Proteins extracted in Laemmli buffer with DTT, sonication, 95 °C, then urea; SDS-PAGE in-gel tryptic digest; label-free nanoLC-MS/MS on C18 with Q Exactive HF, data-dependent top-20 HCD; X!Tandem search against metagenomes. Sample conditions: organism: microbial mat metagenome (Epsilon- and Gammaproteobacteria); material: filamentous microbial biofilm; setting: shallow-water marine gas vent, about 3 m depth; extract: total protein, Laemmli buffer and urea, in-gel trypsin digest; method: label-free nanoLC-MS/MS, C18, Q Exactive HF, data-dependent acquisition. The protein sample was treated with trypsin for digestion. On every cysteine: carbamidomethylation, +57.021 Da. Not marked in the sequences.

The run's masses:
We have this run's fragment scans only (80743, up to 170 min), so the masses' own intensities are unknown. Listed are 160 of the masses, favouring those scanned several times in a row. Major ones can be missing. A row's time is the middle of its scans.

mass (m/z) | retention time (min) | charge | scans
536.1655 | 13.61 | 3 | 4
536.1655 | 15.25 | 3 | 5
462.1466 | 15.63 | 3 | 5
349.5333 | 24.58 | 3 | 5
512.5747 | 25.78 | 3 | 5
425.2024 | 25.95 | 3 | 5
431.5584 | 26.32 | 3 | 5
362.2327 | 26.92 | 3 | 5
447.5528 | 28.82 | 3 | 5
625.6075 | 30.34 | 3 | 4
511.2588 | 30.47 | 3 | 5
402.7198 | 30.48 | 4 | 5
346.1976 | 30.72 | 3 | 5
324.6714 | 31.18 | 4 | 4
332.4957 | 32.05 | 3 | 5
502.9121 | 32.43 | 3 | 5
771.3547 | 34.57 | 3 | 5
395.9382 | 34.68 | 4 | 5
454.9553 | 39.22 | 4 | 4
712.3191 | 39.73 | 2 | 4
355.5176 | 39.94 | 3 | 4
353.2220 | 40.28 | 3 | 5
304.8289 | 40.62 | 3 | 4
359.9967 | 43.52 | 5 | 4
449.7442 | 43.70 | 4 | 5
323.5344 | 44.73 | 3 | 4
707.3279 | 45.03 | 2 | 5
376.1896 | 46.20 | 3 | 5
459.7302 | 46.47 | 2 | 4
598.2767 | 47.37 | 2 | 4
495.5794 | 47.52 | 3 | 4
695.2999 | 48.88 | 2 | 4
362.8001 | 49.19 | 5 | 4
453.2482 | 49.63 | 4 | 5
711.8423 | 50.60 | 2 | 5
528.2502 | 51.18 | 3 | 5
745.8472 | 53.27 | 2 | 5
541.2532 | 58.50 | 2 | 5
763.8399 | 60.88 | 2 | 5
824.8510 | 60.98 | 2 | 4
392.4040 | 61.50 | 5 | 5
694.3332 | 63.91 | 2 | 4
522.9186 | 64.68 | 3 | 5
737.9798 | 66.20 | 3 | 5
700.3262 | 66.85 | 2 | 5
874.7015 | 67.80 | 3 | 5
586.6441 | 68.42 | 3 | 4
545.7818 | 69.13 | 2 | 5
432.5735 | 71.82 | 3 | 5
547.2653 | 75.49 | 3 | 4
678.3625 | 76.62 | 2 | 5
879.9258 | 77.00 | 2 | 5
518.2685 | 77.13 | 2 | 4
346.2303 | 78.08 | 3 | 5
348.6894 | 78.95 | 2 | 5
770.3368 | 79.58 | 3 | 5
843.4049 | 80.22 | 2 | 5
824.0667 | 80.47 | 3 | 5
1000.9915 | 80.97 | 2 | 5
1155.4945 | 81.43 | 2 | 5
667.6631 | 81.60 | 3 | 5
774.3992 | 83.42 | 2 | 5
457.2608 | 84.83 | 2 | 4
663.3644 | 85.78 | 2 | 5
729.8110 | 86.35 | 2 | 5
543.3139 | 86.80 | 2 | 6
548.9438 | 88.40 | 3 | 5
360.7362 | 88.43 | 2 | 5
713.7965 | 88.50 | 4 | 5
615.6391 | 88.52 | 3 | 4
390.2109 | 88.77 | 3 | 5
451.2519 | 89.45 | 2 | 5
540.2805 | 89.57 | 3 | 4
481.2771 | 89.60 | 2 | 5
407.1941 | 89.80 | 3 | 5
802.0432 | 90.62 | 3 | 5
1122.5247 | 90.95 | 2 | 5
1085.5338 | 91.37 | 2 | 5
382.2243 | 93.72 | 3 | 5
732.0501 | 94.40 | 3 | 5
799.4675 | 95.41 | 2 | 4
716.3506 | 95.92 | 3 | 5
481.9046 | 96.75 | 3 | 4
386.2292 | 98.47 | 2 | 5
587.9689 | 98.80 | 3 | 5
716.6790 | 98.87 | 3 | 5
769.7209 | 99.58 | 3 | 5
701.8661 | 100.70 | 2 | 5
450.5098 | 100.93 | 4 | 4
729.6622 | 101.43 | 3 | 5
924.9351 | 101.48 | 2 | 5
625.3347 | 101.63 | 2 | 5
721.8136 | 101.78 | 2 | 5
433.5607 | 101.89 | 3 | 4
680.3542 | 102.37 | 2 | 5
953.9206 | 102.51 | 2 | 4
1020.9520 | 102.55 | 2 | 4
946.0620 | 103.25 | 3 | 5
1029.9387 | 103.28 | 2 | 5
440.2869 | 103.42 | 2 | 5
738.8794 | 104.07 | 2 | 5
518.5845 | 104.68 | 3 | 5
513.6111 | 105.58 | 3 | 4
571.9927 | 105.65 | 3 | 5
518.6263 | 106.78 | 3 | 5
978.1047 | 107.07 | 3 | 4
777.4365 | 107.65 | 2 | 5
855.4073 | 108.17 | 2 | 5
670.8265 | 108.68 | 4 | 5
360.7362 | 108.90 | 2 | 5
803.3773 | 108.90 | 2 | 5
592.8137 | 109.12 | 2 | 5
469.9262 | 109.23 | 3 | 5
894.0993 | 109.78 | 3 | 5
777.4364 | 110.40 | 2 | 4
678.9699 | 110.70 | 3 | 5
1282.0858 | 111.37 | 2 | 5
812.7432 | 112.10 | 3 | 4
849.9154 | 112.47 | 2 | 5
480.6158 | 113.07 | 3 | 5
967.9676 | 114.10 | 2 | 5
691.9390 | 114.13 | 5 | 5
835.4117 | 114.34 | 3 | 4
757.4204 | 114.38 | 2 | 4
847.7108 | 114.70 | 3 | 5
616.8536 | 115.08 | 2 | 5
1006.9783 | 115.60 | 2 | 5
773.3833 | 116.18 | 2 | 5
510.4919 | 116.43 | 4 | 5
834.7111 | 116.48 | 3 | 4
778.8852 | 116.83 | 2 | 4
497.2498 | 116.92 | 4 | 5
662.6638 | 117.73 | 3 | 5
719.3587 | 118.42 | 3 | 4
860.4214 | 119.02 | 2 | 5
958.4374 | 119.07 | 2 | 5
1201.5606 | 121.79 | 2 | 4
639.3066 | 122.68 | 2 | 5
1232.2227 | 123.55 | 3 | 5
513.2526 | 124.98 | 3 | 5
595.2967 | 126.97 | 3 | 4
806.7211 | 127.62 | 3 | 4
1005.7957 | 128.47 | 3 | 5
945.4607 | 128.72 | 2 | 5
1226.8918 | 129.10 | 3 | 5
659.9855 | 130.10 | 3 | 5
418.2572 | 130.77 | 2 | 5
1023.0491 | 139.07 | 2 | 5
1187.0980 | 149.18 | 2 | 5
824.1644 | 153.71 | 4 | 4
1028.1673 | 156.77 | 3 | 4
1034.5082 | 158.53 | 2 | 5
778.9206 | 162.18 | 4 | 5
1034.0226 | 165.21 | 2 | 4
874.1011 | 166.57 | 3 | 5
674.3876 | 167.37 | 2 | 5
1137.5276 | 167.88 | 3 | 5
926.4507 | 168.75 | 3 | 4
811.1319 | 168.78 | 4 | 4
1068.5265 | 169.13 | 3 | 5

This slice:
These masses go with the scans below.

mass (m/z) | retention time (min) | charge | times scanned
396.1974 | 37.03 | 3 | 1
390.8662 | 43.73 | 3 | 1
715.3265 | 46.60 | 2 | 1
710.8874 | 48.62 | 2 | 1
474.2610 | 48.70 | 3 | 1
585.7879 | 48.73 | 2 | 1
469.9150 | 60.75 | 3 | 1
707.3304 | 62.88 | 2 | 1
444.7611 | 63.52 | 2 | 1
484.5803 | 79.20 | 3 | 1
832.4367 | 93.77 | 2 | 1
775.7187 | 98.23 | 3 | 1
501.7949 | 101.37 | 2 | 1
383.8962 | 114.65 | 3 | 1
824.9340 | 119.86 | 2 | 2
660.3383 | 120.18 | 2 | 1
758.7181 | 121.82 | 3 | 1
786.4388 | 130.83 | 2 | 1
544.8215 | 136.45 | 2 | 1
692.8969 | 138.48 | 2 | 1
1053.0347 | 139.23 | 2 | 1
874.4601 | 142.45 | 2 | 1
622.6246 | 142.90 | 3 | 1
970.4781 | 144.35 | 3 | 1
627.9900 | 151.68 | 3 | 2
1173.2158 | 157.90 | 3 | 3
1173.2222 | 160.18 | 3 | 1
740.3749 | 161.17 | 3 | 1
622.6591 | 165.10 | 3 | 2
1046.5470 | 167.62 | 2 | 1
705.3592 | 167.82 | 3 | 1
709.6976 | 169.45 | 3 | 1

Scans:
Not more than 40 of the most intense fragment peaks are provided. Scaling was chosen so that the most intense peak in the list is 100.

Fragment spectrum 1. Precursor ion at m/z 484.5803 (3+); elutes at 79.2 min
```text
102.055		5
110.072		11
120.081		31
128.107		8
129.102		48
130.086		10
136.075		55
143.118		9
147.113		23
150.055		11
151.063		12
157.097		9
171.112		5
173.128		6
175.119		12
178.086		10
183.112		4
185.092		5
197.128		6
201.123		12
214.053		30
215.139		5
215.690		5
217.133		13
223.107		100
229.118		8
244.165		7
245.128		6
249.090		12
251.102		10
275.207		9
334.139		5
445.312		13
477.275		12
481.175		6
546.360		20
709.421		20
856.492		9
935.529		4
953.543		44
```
Assignment: SYTM[Oxidation]PFYTGLKK (firm, 99%)
Peak assignments: 120.08 immonium F, 129.10 y1-H2O, 130.09 y1-NH3, 136.08 immonium Y, 143.12 internal-GL-CO, 147.11 y1, 171.11 internal-GL, 217.13 internal-PF-CO, 223.11 a2, 245.13 internal-PF, 249.09 internal-TM[Oxidation], 251.10 b2, 275.21 y2, 334.14 b3-H2O, 445.31 y4, 477.28 y8^2+, 481.18 b4-H2O, 546.36 y5, 709.42 y6, 856.49 y7, 935.53 y8-H2O, 953.54 y8

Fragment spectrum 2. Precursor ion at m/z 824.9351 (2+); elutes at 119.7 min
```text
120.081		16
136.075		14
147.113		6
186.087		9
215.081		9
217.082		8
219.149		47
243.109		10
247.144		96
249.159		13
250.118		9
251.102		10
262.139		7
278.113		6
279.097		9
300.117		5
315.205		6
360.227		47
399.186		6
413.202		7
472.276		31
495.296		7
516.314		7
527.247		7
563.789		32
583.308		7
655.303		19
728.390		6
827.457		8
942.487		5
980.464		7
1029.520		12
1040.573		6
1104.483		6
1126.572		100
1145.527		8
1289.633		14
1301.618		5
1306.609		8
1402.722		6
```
Assignment: FVLYPSDVQQPIDK (firm, 99%)
Peak assignments: 120.08 immonium F, 136.08 immonium Y, 147.11 y1, 219.15 a2, 247.14 b2, 262.14 y2, 300.12 internal-PSD, 360.23 b3, 399.19 internal-PSDV, 472.28 y4, 527.25 internal-PSDVQ, 563.79 y10^2+, 583.31 y5-NH3, 655.30 internal-PSDVQQ, 728.39 y6, 827.46 y7, 942.49 y8, 1029.52 y9, 1126.57 y10, 1289.63 y11, 1402.72 y12

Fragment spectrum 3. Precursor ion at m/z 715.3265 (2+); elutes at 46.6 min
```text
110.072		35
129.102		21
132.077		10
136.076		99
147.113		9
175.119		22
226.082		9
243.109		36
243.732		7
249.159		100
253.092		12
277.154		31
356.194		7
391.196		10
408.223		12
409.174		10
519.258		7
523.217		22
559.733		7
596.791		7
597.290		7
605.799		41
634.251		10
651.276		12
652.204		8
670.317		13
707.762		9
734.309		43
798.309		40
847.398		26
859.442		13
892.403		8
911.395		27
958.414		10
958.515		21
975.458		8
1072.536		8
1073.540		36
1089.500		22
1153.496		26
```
Assignment: LYNQLM[Oxidation]QNM[Oxidation]DK (firm, 99%)
Peak assignments: 129.10 y1-H2O, 136.08 immonium Y, 147.11 y1, 243.11 internal-NQ, 249.16 a2, 277.15 b2, 356.19 internal-NQL, 391.20 b3, 409.17 y3, 519.26 b4, 523.22 y4, 634.25 y5-NH3, 651.28 y5, 734.31 y6-CH4SO, 798.31 y6, 847.40 y7-CH4SO, 911.40 y7, 975.46 y8-CH4SO, 1089.50 y9-CH4SO, 1153.50 y9

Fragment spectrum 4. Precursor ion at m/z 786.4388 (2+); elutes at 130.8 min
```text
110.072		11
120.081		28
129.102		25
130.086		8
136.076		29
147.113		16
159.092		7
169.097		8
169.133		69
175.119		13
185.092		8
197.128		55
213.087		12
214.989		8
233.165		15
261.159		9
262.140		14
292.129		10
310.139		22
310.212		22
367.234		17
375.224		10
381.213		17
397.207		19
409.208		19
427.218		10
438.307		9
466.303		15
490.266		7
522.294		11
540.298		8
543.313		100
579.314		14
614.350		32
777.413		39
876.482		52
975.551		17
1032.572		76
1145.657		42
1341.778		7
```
Assignment: ETPVLGVVYAPAIDK (firm, 99%)
Peak assignments: 129.10 y1-H2O, 130.09 y1-NH3, 136.08 immonium Y, 147.11 y1, 169.10 internal-AP, 169.13 internal-PV-CO, 197.13 internal-PV, 213.09 b2-H2O, 262.14 y2, 310.14 b3-H2O, 310.21 internal-PVL, 367.23 internal-PVLG, 375.22 y3, 397.21 internal-PAID, 409.21 b4-H2O, 427.22 b4, 466.30 internal-PVLGV, 522.29 b5-H2O, 540.30 b5, 543.31 y5, 579.31 b6-H2O, 614.35 y6, 777.41 y7, 876.48 y8, 975.55 y9, 1032.57 y10, 1145.66 y11, 1341.78 y13

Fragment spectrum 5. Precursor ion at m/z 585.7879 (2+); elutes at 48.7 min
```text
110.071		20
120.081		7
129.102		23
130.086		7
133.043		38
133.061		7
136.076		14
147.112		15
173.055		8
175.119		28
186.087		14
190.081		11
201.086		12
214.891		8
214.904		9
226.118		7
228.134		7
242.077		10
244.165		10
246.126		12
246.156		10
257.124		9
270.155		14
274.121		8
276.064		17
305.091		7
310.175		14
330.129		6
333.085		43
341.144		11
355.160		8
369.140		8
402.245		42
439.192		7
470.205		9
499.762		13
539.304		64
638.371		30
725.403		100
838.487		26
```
Assignment: GDCLSVHGVAR (firm, 99%)
Peak assignments: 110.07 immonium H, 133.04 immonium C(cam), 173.06 b2, 175.12 y1, 228.13 internal-GVA, 246.13 internal-CL-CO, 246.16 y2, 270.16 y5^2+, 274.12 internal-CL, 276.06 internal-DC, 305.09 a3, 333.09 b3, 402.25 y4, 499.76 y9^2+, 539.30 y5, 638.37 y6, 725.40 y7, 838.49 y8

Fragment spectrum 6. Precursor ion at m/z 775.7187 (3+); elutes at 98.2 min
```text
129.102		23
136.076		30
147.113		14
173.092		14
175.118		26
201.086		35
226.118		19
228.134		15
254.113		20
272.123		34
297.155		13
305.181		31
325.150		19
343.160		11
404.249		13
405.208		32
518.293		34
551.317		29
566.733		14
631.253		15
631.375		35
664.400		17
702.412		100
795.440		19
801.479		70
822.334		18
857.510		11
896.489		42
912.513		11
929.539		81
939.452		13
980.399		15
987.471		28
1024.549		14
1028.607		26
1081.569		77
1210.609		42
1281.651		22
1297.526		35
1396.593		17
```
Assignment: YSRGENDTGSTEVQVALITER (firm, 99%)
Peak assignments: 136.08 immonium Y, 175.12 y1, 228.13 internal-VQ, 405.21 y3, 518.29 y4, 631.38 y5, 702.41 y6, 801.48 y7, 822.33 b7, 912.51 y8-NH3, 929.54 y8, 980.40 b9, 1028.61 y9, 1297.53 b12, 1396.59 b13

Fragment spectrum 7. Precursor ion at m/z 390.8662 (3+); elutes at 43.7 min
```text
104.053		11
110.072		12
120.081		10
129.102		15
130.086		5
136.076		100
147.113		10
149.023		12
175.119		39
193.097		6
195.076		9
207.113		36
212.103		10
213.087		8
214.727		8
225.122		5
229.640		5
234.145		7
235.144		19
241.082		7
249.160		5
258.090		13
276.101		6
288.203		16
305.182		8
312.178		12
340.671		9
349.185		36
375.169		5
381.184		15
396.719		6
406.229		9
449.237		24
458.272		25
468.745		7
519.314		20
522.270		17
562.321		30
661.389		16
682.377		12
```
Assignment: AYGSMVIHHR (firm, 99%)
Peak assignments: 104.05 immonium M, 110.07 immonium H, 136.08 immonium Y, 175.12 y1, 207.11 a2, 225.12 y3^2+, 258.09 internal-GSM-H2O, 276.10 internal-GSM, 312.18 y2, 375.17 internal-GSMV, 396.72 y6^2+, 449.24 y3, 468.75 y8^2+, 562.32 y4, 661.39 y5

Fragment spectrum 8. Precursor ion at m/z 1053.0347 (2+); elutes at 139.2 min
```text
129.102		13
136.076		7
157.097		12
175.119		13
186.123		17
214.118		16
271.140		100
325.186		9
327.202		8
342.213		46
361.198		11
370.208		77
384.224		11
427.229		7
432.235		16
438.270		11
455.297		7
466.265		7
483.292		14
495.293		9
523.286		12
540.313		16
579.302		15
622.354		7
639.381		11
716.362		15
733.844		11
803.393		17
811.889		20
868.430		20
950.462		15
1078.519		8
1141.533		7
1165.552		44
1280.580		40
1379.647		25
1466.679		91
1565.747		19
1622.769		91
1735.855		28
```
Assignment: GVNVIGVSVDSQFSHFAWR (firm, 99%)
Peak assignments: 129.10 a2, 157.10 b2, 175.12 y1, 186.12 internal-VN-CO, 214.12 internal-VN, 271.14 b3, 327.20 internal-NVI, 342.21 a4, 361.20 y2, 370.21 b4, 384.22 internal-NVIG, 432.24 y3, 455.30 a5, 466.27 b5-NH3, 483.29 b5, 523.29 b6-NH3, 540.31 b6, 579.30 y4, 622.35 b7-NH3, 639.38 b7, 716.36 y5, 733.84 y12^2+, 803.39 y6, 811.89 y14^2+, 868.43 y15^2+, 950.46 y7, 1078.52 y8, 1165.55 y9, 1280.58 y10, 1379.65 y11, 1466.68 y12, 1565.75 y13, 1622.77 y14, 1735.86 y15

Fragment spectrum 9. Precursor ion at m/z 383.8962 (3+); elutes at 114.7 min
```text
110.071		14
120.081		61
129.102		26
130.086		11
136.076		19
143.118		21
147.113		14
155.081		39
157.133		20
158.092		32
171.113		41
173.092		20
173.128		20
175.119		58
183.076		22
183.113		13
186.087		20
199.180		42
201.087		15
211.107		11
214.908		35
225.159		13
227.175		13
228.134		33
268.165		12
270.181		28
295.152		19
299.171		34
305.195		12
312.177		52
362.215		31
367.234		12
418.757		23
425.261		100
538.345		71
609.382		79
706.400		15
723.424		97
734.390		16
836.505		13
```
Assignment: EALINALIHR (firm, 99%)
Peak assignments: 110.07 immonium H, 158.09 y1-NH3, 173.09 a2, 175.12 y1, 183.08 b2-H2O, 186.09 internal-NA, 199.18 internal-LI-CO, 201.09 b2, 227.18 internal-LI, 228.13 internal-IN, 295.15 y2-NH3, 299.17 internal-INA, 305.20 y5^2+, 312.18 y2, 362.22 y6^2+, 418.76 y7^2+, 425.26 y3, 538.35 y4, 609.38 y5, 706.40 y6-NH3, 723.42 y6, 836.51 y7

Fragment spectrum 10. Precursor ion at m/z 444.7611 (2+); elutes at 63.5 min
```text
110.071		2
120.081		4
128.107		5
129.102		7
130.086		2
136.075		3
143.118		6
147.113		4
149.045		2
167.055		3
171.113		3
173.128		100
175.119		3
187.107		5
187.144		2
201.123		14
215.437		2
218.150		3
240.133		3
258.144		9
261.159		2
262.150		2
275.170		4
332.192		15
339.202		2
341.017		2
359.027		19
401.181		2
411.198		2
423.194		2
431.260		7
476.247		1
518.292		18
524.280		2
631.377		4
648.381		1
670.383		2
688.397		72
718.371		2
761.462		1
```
Assignment: SIGLSVGGAK (firm, 99%)
Peak assignments: 129.10 y1-H2O, 130.09 y1-NH3, 143.12 internal-IG-CO, 147.11 y1, 171.11 internal-IG, 173.13 a2, 187.11 internal-SV, 201.12 b2, 218.15 y2, 240.13 b3-H2O, 258.14 b3, 275.17 y3, 332.19 y4, 431.26 y5, 518.29 y6, 631.38 y7, 670.38 y8-H2O, 688.40 y8

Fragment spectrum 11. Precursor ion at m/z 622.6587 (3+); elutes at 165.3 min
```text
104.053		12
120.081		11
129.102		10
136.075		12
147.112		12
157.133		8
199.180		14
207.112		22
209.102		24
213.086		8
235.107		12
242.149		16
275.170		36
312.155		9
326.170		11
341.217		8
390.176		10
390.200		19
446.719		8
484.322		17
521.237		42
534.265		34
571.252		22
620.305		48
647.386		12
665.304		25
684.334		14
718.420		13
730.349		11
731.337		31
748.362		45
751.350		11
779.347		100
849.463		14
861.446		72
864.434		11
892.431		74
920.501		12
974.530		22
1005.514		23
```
Assignment: AHPDIMNILLQVMDGAK (firm, 99%)
Peak assignments: 104.05 immonium M, 129.10 y1-H2O, 147.11 y1, 209.10 b2, 213.09 internal-PD, 242.15 internal-LQ, 275.17 y3, 326.17 internal-PDI, 341.22 internal-NIL, 390.18 b7^2+, 390.20 y4, 446.72 b8^2+, 521.24 y5, 534.27 b5, 571.25 internal-PDIMN, 620.31 y6, 665.30 b6, 684.33 internal-PDIMNI, 730.35 y7-H2O, 731.34 y7-NH3, 748.36 y7, 751.35 a7, 779.35 b7, 861.45 y8, 864.43 a8, 892.43 b8, 974.53 y9, 1005.51 b9

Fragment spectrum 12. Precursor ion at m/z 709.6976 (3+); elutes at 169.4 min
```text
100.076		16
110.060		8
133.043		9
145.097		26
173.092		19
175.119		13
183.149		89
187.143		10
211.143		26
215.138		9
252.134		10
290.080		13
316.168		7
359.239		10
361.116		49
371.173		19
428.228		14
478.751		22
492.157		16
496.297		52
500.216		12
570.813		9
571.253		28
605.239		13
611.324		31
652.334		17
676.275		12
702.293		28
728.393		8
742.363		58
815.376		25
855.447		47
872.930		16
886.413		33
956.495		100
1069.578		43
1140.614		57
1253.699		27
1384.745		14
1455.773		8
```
Assignment: ATPICEAMLAITLMDHALR (firm, 99%)
Peak assignments: 133.04 immonium C(cam), 145.10 a2, 173.09 b2, 175.12 y1, 183.15 internal-PI-CO, 187.14 internal-IT-CO, 211.14 internal-PI, 215.14 internal-IT, 252.13 b3-H2O, 290.08 internal-CE, 316.17 internal-AML, 359.24 y3, 361.12 internal-CEA, 371.17 internal-PIC, 428.23 y7^2+, 478.75 y8^2+, 492.16 internal-CEAM, 496.30 y4, 500.22 internal-PICE, 570.81 y10^2+, 571.25 internal-PICEA, 611.32 y5, 652.33 y17^3+, 702.29 internal-PICEAM, 728.39 y13^2+, 742.36 y6, 855.45 y7, 872.93 y15^2+, 956.50 y8, 1069.58 y9, 1140.61 y10, 1253.70 y11, 1384.75 y12, 1455.77 y13

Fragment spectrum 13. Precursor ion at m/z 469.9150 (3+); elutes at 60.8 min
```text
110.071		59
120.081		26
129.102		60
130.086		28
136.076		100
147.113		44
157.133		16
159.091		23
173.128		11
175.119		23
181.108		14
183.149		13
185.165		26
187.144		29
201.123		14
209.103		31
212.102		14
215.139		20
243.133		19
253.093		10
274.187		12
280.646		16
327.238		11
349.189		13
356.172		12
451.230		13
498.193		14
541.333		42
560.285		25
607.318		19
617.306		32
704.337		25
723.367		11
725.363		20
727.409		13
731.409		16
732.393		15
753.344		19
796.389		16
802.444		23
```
Assignment: KVVVDYSGPNMAK (firm, 99%)
Peak assignments: 129.10 y1-H2O, 130.09 y1-NH3, 136.08 immonium Y, 147.11 y1, 201.12 y2-NH3, 280.65 y5^2+, 327.24 b3, 349.19 y3, 541.33 b5, 560.29 y5, 617.31 y6, 704.34 y7

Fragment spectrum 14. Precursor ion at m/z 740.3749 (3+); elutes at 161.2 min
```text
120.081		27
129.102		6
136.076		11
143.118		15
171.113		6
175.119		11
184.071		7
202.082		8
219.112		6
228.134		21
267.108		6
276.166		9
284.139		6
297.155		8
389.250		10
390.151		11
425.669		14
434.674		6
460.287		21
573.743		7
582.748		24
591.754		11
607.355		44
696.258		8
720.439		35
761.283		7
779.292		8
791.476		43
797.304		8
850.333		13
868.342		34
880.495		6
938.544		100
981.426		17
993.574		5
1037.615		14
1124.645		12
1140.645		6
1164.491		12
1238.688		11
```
Assignment: EHGDEQTALNSVFALFALTR (firm, 99%)
Peak assignments: 120.08 immonium F, 175.12 y1, 184.07 internal-NS-H2O, 202.08 internal-NS, 219.11 internal-FA, 228.13 internal-LN, 267.11 b2, 276.17 y2, 389.25 y3, 390.15 b7-H2O^2+, 425.67 b8-H2O^2+, 434.67 b8^2+, 460.29 y4, 582.75 b11-H2O^2+, 591.75 b11^2+, 607.36 y5, 696.26 b6, 720.44 y6, 779.29 b7-H2O, 791.48 y7, 797.30 b7, 850.33 b8-H2O, 868.34 b8, 938.54 y8, 981.43 b9, 1037.62 y9, 1124.65 y10, 1164.49 b11-H2O, 1238.69 y11

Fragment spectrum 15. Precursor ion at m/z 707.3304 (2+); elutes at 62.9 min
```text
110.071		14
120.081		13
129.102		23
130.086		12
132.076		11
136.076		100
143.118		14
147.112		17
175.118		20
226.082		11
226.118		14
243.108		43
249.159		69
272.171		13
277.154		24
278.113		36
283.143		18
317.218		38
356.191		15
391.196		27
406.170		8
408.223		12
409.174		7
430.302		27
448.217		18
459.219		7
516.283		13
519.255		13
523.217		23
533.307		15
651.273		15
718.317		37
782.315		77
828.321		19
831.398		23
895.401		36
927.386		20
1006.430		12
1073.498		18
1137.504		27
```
Compared with scan 3, the neutral mass is about 15.99 Da lighter. Shared peaks include that scan's b2, b3, b4, y1, y3, y4 and y5. Moved by the same mass: scan 3's y6 to 782.32, y7 to 895.40, y9 to 1137.50.
Assignment: LYNQLMQNM[Oxidation]DK (firm, 99%)
Peak assignments: 129.10 y1-H2O, 130.09 y1-NH3, 136.08 immonium Y, 147.11 y1, 243.11 internal-NQ, 249.16 a2, 277.15 b2, 278.11 internal-YN, 356.19 internal-NQL, 391.20 b3, 406.17 internal-YNQ, 409.17 y3, 459.22 y4-CH4SO, 519.26 b4, 523.22 y4, 651.27 y5, 718.32 y6-CH4SO, 782.32 y6, 831.40 y7-CH4SO, 895.40 y7, 1006.43 y8-NH3, 1073.50 y9-CH4SO, 1137.50 y9

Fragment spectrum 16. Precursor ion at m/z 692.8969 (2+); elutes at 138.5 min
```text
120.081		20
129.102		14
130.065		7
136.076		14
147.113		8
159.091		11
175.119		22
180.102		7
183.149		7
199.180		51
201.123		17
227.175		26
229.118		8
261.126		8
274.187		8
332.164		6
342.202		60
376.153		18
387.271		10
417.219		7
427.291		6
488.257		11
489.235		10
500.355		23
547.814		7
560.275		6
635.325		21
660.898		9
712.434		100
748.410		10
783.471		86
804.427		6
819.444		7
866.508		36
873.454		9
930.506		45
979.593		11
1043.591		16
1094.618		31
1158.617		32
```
Assignment: LLDLM[Oxidation]APDIIVR (firm, 99%)
Peak assignments: 175.12 y1, 199.18 a2, 201.12 internal-LD-CO, 227.18 b2, 229.12 internal-LD, 261.13 internal-LM[Oxidation], 274.19 y2, 332.16 internal-LM[Oxidation]A, 342.20 b3, 376.15 internal-DLM[Oxidation], 387.27 y3, 489.24 internal-LDLM[Oxidation], 500.36 y4, 660.90 p-CH4SO^2+, 712.43 y6, 783.47 y7, 866.51 y8-CH4SO, 930.51 y8, 979.59 y9-CH4SO, 1043.59 y9, 1094.62 y10-CH4SO, 1158.62 y10

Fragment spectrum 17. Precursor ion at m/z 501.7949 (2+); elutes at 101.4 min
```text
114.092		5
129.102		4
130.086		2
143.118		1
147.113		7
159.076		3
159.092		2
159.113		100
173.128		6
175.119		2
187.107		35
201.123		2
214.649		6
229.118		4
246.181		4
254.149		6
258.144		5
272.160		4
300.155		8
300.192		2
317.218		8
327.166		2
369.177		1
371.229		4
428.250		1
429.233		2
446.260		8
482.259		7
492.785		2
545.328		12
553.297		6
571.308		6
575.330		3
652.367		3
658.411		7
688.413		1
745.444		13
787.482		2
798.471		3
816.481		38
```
Assignment: SVASIVEAVK (firm, 99%)
Peak assignments: 129.10 y1-H2O, 130.09 y1-NH3, 147.11 y1, 159.08 internal-AS, 159.11 a2, 173.13 internal-SI-CO, 187.11 b2, 201.12 internal-SI, 229.12 internal-VE, 246.18 y2, 254.15 internal-ASI-H2O, 258.14 b3, 272.16 internal-ASI, 300.16 internal-VEA, 300.19 y3-NH3, 317.22 y3, 327.17 b4-H2O, 371.23 internal-VASI, 428.25 y4-H2O, 429.23 y4-NH3, 446.26 y4, 492.79 p-H2O^2+, 545.33 y5, 658.41 y6, 745.44 y7, 798.47 y8-H2O, 816.48 y8

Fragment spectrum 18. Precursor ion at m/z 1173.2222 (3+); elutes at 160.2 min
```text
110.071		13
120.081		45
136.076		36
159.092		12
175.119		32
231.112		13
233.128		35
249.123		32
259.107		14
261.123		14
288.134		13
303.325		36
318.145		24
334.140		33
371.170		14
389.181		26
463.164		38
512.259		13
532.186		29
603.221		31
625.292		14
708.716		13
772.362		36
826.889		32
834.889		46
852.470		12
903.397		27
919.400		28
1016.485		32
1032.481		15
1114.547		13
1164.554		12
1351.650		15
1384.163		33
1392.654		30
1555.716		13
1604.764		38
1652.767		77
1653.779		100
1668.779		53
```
Assignment: EFGM[Oxidation]SAIMN[Deamidated]GIALHGGFIPYGATFLMFSEYAR picked at isotope +2 (good, 90%)
Peak assignments: 110.07 immonium H, 120.08 immonium F, 136.08 immonium Y, 175.12 y1, 249.12 a2, 259.11 b2-H2O, 261.12 y4-NH3^2+, 318.15 internal-PYG, 334.14 b3, 389.18 internal-PYGA, 463.16 b4-H2O, 625.29 y5, 772.36 y6, 826.89 y14^2+, 903.40 y7, 1016.49 y8, 1392.65 y12, 1555.72 y13, 1652.77 y14, 1653.78 y14 13C

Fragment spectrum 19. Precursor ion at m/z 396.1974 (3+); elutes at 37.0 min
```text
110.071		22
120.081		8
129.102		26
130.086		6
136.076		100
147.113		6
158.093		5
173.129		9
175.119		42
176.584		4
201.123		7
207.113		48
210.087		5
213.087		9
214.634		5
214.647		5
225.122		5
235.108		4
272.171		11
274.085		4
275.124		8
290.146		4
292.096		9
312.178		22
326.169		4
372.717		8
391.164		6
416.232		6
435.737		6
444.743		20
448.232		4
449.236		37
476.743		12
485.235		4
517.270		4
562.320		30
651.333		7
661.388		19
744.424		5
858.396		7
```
Compared with scan 7, this peptide measures about 15.99 Da heavier. Shared peaks include scan 7's y1, y2, y3, y3^2+, y4 and y5. Moved by the same mass, divided by the ion's charge: that scan's y8^2+ to 476.74.
Assignment: AYGSM[Oxidation]VIHHR (firm, 99%)
Peak assignments: 110.07 immonium H, 136.08 immonium Y, 158.09 y1-NH3, 175.12 y1, 207.11 a2, 225.12 y3^2+, 235.11 b2, 274.09 internal-GSM[Oxidation]-H2O, 275.12 internal-HH, 292.10 internal-GSM[Oxidation], 312.18 y2, 391.16 internal-GSM[Oxidation]V, 416.23 y7-CH4SO^2+, 444.74 y8-CH4SO^2+, 448.23 y7^2+, 449.24 y3, 476.74 y8^2+, 562.32 y4, 661.39 y5, 744.42 y6-CH4SO

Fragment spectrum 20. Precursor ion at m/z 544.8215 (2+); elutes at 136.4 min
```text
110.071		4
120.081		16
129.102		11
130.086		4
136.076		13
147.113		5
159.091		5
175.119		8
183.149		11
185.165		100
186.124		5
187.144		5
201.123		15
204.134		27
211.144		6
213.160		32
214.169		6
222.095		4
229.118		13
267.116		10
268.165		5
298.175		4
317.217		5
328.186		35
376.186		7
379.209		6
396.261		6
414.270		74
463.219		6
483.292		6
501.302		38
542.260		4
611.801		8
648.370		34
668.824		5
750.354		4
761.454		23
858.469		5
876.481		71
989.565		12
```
Assignment: VLDLFSPIGK (firm, 99%)
Peak assignments: 120.08 immonium F, 129.10 y1-H2O, 130.09 y1-NH3, 147.11 y1, 183.15 internal-PI-CO, 185.17 a2, 186.12 y2-H2O, 201.12 internal-LD-CO, 204.13 y2, 211.14 internal-PI, 213.16 b2, 229.12 internal-LD, 268.17 internal-PIG, 298.18 internal-SPI, 317.22 y3, 328.19 b3, 376.19 internal-DLF, 396.26 y4-H2O, 414.27 y4, 463.22 internal-DLFS, 483.29 y5-H2O, 501.30 y5, 648.37 y6, 761.45 y7, 858.47 y8-H2O, 876.48 y8, 989.57 y9

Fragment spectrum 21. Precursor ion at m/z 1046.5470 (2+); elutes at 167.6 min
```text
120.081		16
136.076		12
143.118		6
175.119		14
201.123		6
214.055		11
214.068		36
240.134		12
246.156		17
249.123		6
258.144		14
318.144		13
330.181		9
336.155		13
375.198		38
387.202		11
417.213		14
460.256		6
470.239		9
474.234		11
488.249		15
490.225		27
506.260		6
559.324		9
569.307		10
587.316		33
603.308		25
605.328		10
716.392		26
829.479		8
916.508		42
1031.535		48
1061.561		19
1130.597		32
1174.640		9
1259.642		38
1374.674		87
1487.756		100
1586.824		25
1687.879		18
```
Assignment: ALSYAVIDEVDSILIDEAR (firm, 99%)
Peak assignments: 136.08 immonium Y, 175.12 y1, 201.12 internal-LS, 246.16 y2, 375.20 y3, 417.21 b4-H2O, 488.25 b5-H2O, 490.23 y4, 506.26 b5, 587.32 b6-H2O, 603.31 y5, 605.33 b6, 716.39 y6, 829.48 y7, 916.51 y8, 1031.54 y9, 1130.60 y10, 1259.64 y11, 1374.67 y12, 1487.76 y13, 1586.82 y14

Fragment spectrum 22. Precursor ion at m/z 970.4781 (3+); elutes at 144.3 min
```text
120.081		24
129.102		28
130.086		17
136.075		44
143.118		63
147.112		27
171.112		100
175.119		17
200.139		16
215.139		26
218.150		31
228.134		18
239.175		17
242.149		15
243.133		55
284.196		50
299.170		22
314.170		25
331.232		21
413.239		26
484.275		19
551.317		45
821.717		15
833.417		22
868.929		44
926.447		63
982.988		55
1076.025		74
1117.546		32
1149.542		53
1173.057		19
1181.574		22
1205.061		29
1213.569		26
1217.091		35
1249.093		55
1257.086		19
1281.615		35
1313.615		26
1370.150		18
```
Assignment: AVIEAQM[Oxidation]WLDASWENREEAIGYLAK (firm, 99%)
Peak assignments: 129.10 y1-H2O, 130.09 y1-NH3, 136.08 immonium Y, 143.12 a2, 147.11 y1, 171.11 b2, 200.14 y2-H2O, 215.14 internal-IE-CO, 218.15 y2, 242.15 internal-AIG, 243.13 internal-IE, 284.20 b3, 314.17 internal-IEA, 331.23 y3, 413.24 b4, 484.28 b5, 551.32 y5, 833.42 y14^2+, 868.93 y15^2+, 926.45 y16^2+, 982.99 y17^2+, 1076.03 y18^2+, 1117.55 y19-CH4SO^2+, 1149.54 y19^2+, 1181.57 y20-CH4SO^2+, 1205.06 y20-NH3^2+, 1213.57 y20^2+, 1217.09 y21-CH4SO^2+, 1249.09 y21^2+, 1281.62 y22-CH4SO^2+, 1313.62 y22^2+, 1370.15 y23^2+

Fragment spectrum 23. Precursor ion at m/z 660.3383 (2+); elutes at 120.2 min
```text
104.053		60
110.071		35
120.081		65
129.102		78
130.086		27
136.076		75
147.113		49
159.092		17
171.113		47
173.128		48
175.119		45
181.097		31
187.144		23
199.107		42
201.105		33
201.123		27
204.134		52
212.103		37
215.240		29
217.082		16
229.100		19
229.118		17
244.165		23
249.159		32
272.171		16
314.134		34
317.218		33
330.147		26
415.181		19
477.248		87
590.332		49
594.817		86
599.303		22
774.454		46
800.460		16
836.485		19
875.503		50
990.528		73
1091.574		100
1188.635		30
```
Assignment: MPTDTLAICLGK (firm, 99%)
Peak assignments: 104.05 immonium M, 129.10 y1-H2O, 130.09 y1-NH3, 147.11 y1, 171.11 internal-LG, 181.10 internal-PT-H2O, 199.11 internal-PT, 201.11 a2, 204.13 y2, 217.08 internal-TD, 229.10 b2, 314.13 internal-PTD, 317.22 y3, 330.15 b3, 415.18 internal-PTDT, 477.25 y4, 590.33 y5, 594.82 y11^2+, 599.30 internal-PTDTLA, 774.45 y7, 875.50 y8, 990.53 y9, 1091.57 y10, 1188.64 y11

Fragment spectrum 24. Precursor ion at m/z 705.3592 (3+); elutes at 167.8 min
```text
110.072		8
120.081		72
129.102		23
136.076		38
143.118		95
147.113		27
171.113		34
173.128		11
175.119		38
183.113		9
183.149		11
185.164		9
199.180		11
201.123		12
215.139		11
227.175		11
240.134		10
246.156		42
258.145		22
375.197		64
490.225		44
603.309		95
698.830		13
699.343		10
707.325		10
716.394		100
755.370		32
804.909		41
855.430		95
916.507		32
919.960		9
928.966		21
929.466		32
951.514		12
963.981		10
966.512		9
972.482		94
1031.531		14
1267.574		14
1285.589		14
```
Relative to scan 21, this peptide measures about 21.98 Da heavier. Recurring here: scan 21's y1, y2, y3, y4, y5, y6, y8 and y9.
Assignment: ALSYAVIDEVDSILIDEAR plus a sodium ion in place of a proton (+21.982 Da), site not determined (good, 90%)
Peak assignments: 136.08 immonium Y, 143.12 internal-AV-CO, 171.11 internal-AV, 173.13 internal-LS-CO, 175.12 y1, 183.11 internal-LS-H2O, 199.18 internal-IL-CO, 201.12 internal-LS, 227.18 internal-IL, 246.16 y2, 375.20 y3, 490.23 y4, 603.31 y5, 698.83 y12^2+, 716.39 y6, 755.37 y13^2+, 804.91 y14^2+, 855.43 b8, 916.51 y8, 1031.53 y9, 1267.57 b12-H2O, 1285.59 b12

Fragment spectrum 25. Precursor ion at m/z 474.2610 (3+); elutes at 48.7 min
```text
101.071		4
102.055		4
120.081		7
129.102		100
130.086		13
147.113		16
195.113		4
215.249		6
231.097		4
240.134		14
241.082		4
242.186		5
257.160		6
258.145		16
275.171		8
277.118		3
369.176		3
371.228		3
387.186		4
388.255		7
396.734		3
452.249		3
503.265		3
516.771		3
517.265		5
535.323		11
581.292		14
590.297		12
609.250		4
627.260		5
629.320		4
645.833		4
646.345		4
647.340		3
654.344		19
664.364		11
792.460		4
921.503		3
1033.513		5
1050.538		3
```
Assignment: LKEEEKEFLQK (firm, 99%)
Peak assignments: 101.07 immonium Q, 102.06 immonium E, 120.08 immonium F, 129.10 y1-H2O, 130.09 y1-NH3, 147.11 y1, 242.19 b2, 257.16 y2-H2O, 258.15 y2-NH3, 275.17 y2, 277.12 internal-EF, 369.18 internal-KEE-H2O, 371.23 b3, 387.19 internal-KEE, 388.26 y3, 396.73 y6^2+, 452.25 y7-H2O^2+, 516.77 y8-H2O^2+, 517.27 b8^2+, 535.32 y4, 581.29 y9-H2O^2+, 590.30 y9^2+, 645.83 y10-NH3^2+, 647.34 y5-NH3, 654.34 y10^2+, 664.36 y5, 792.46 y6, 921.50 y7, 1033.51 b8, 1050.54 y8

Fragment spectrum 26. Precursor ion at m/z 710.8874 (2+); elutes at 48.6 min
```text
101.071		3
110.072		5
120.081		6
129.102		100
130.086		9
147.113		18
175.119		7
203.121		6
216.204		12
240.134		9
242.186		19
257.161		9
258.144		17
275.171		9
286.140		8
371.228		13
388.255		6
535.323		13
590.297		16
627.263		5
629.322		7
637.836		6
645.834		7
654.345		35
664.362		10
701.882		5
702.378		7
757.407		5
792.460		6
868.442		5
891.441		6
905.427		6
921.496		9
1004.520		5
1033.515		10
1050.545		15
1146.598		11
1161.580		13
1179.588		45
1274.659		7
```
Same neutral mass as scan 25, at another charge and at about the same time. The peaks in common include scan 25's y3, y4, y5, y6, y7, y8, y9^2+ and y10^2+.
Assignment: LKEEEKEFLQK (firm, 99%)
Peak assignments: 101.07 immonium Q, 120.08 immonium F, 129.10 y1-H2O, 130.09 y1-NH3, 147.11 y1, 242.19 b2, 257.16 y2-H2O, 258.14 y2-NH3, 275.17 y2, 371.23 b3, 388.26 y3, 535.32 y4, 590.30 y9^2+, 637.84 b10^2+, 645.83 y10-NH3^2+, 654.35 y10^2+, 664.36 y5, 701.88 p-H2O^2+, 702.38 p-NH3^2+, 757.41 b6, 792.46 y6, 868.44 b7-H2O, 921.50 y7, 1033.52 b8, 1050.55 y8, 1146.60 b9, 1161.58 y9-H2O, 1179.59 y9, 1274.66 b10

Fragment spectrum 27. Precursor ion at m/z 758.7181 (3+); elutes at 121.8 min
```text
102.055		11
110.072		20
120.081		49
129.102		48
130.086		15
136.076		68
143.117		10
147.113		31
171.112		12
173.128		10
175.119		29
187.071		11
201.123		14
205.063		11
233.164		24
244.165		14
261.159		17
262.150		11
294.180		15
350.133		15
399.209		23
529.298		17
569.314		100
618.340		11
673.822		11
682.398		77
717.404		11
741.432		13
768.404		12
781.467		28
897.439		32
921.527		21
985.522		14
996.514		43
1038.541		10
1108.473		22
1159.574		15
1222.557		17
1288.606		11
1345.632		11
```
Assignment: LFLGHAEEVYEGM[Oxidation]LVGIHSR picked at isotope +1 (firm, 98%)
Peak assignments: 102.06 immonium E, 110.07 immonium H, 120.08 immonium F, 136.08 immonium Y, 143.12 internal-LG-CO, 171.11 internal-LG, 175.12 y1, 187.07 internal-EG, 205.06 internal-GM[Oxidation], 233.16 a2, 261.16 b2, 262.15 y2, 350.13 internal-YEG, 399.21 y3, 569.31 y5, 768.40 b7, 781.47 y7, 897.44 b8, 921.53 y9-CH4SO, 985.52 y9, 996.51 b9, 1159.57 b10, 1288.61 b11, 1345.63 b12

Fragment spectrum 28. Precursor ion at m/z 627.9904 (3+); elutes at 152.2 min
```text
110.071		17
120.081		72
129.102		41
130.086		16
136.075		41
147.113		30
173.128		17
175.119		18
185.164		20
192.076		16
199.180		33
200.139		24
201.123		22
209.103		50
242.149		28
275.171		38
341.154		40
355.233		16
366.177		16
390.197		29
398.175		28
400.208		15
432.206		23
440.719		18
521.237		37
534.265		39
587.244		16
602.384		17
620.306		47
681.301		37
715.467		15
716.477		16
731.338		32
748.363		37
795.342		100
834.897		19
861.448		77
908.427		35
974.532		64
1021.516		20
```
Relative to scan 11, this peptide measures about 16.00 Da heavier. Shared peaks include that scan's y1, y3, y4, y5, y6, y7, y8 and y9. Moved by the same mass, divided by the ion's charge: that scan's b6 to 681.30, b7 to 795.34, b7^2+ to 398.18, b8 to 908.43, b9 to 1021.52.
Assignment: AHPDIM[Oxidation]NILLQVMDGAK (firm, 99%)
Peak assignments: 110.07 immonium H, 129.10 y1-H2O, 130.09 y1-NH3, 147.11 y1, 200.14 y2-H2O, 201.12 y2-NH3, 209.10 b2, 242.15 internal-LQ, 275.17 y3, 341.15 b6^2+, 355.23 internal-LLQ, 390.20 y4, 398.18 b7^2+, 521.24 y5, 534.27 b5, 587.24 internal-PDIM[Oxidation]N, 620.31 y6, 681.30 b6, 731.34 y7-NH3, 748.36 y7, 795.34 b7, 861.45 y8, 908.43 b8, 974.53 y9, 1021.52 b9

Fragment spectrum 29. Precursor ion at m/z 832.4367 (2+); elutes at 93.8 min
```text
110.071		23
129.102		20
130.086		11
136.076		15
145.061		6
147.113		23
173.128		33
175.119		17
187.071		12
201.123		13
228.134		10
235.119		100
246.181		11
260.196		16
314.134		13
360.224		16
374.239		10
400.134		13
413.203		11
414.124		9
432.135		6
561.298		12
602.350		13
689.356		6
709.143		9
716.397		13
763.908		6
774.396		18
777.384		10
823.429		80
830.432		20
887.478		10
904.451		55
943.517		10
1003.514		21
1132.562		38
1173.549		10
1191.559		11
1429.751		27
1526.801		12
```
Assignment: no reliable match

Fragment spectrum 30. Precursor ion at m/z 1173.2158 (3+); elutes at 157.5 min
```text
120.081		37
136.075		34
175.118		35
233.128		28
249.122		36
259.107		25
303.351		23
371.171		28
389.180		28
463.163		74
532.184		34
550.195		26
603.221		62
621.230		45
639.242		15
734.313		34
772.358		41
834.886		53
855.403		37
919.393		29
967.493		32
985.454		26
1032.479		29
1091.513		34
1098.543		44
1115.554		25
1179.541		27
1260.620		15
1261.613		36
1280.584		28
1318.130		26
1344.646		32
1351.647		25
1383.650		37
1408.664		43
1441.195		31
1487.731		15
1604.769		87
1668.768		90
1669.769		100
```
Assignment: EFGMSAIMN[Deamidated]GIALHGGFIPYGATFLM[Oxidation]FSEYAR picked at isotope +2 (good, 85%) / none of these (speculative, 15%)
Peak assignments: 120.08 immonium F, 136.08 immonium Y, 175.12 y1, 249.12 a2, 259.11 b2-H2O, 389.18 internal-PYGA, 772.36 y6, 834.89 y14^2+, 919.39 y7, 1032.48 y8, 1115.55 y9-CH4SO, 1179.54 y9, 1280.58 y10, 1344.65 y12-CH4SO, 1408.66 y12, 1604.77 y14-CH4SO, 1668.77 y14, 1669.77 y14 13C

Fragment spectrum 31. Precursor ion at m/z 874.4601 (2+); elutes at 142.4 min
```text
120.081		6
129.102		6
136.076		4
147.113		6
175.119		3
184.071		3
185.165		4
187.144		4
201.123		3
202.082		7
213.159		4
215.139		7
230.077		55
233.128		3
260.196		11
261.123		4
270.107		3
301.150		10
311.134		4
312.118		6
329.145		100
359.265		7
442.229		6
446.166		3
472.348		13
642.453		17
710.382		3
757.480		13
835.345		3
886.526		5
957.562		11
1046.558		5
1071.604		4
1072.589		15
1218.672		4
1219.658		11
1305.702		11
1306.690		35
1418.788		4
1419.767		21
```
Assignment: NDVISFDAEN[Deamidated]GILVLK (firm, 99%)
Peak assignments: 120.08 immonium F, 129.10 y1-H2O, 147.11 y1, 185.17 internal-VI-CO, 201.12 internal-IS, 202.08 a2, 213.16 internal-VI, 230.08 b2, 260.20 y2, 301.15 a3, 311.13 b3-H2O, 312.12 b3-NH3, 329.15 b3, 359.27 y3, 442.23 b4, 472.35 y4, 642.45 y6, 757.48 y7, 886.53 y8, 957.56 y9, 1072.59 y10, 1219.66 y11, 1306.69 y12, 1419.77 y13

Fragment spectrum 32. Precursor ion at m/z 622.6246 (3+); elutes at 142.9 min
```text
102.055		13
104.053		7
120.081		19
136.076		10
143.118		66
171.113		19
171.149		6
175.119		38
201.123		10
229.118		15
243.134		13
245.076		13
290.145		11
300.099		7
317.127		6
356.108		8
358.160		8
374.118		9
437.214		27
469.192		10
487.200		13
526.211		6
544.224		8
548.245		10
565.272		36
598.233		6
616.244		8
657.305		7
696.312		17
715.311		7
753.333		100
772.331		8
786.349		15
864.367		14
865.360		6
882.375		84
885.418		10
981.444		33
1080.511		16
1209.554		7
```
Assignment: GIEDELEVVEGMQFDR (firm, 99%)
Peak assignments: 102.06 immonium E, 104.05 immonium M, 120.08 immonium F, 143.12 a2, 171.11 b2, 175.12 y1, 201.12 internal-EV-CO, 229.12 internal-EV, 243.13 internal-IE, 245.08 internal-ED, 290.15 y2, 317.13 internal-GMQ, 356.11 internal-EDE-H2O, 358.16 internal-IED, 374.12 internal-EDE, 437.21 y3, 487.20 internal-IEDE, 526.21 b5-H2O, 544.22 b5, 548.25 y4-NH3, 565.27 y4, 657.31 b6, 696.31 y5, 753.33 y6, 786.35 b7, 864.37 y7-H2O, 882.38 y7, 885.42 b8, 981.44 y8, 1080.51 y9, 1209.55 y10

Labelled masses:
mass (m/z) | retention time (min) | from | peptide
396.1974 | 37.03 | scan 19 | AYGSM[Oxidation]VIHHR
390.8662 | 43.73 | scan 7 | AYGSMVIHHR
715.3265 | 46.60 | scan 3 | LYNQLM[Oxidation]QNM[Oxidation]DK
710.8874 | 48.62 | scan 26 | LKEEEKEFLQK
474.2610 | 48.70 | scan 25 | LKEEEKEFLQK
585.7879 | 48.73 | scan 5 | GDCLSVHGVAR
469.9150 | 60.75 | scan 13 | KVVVDYSGPNMAK
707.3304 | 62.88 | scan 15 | LYNQLMQNM[Oxidation]DK
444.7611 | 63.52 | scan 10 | SIGLSVGGAK
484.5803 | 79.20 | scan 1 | SYTM[Oxidation]PFYTGLKK
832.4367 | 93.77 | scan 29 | unknown
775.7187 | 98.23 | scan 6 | YSRGENDTGSTEVQVALITER
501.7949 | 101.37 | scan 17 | SVASIVEAVK
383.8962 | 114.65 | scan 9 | EALINALIHR
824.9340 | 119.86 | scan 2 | FVLYPSDVQQPIDK
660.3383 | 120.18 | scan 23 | MPTDTLAICLGK
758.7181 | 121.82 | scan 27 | LFLGHAEEVYEGM[Oxidation]LVGIHSR picked at isotope +1
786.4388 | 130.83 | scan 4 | ETPVLGVVYAPAIDK
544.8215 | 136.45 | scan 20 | VLDLFSPIGK
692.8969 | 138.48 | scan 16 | LLDLM[Oxidation]APDIIVR
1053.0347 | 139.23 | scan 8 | GVNVIGVSVDSQFSHFAWR
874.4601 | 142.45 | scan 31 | NDVISFDAEN[Deamidated]GILVLK
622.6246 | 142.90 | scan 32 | GIEDELEVVEGMQFDR
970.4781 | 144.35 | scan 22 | AVIEAQM[Oxidation]WLDASWENREEAIGYLAK
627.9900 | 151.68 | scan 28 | AHPDIM[Oxidation]NILLQVMDGAK
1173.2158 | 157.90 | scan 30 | EFGMSAIMN[Deamidated]GIALHGGFIPYGATFLM[Oxidation]FSEYAR picked at isotope +2
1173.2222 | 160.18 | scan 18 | EFGM[Oxidation]SAIMN[Deamidated]GIALHGGFIPYGATFLMFSEYAR picked at isotope +2
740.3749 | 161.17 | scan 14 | EHGDEQTALNSVFALFALTR
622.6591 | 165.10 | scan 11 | AHPDIMNILLQVMDGAK
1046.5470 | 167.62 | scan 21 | ALSYAVIDEVDSILIDEAR
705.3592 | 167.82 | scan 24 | ALSYAVIDEVDSILIDEAR + a sodium ion in place of a proton (+21.982 Da) (site open)
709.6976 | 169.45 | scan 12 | ATPICEAMLAITLMDHALR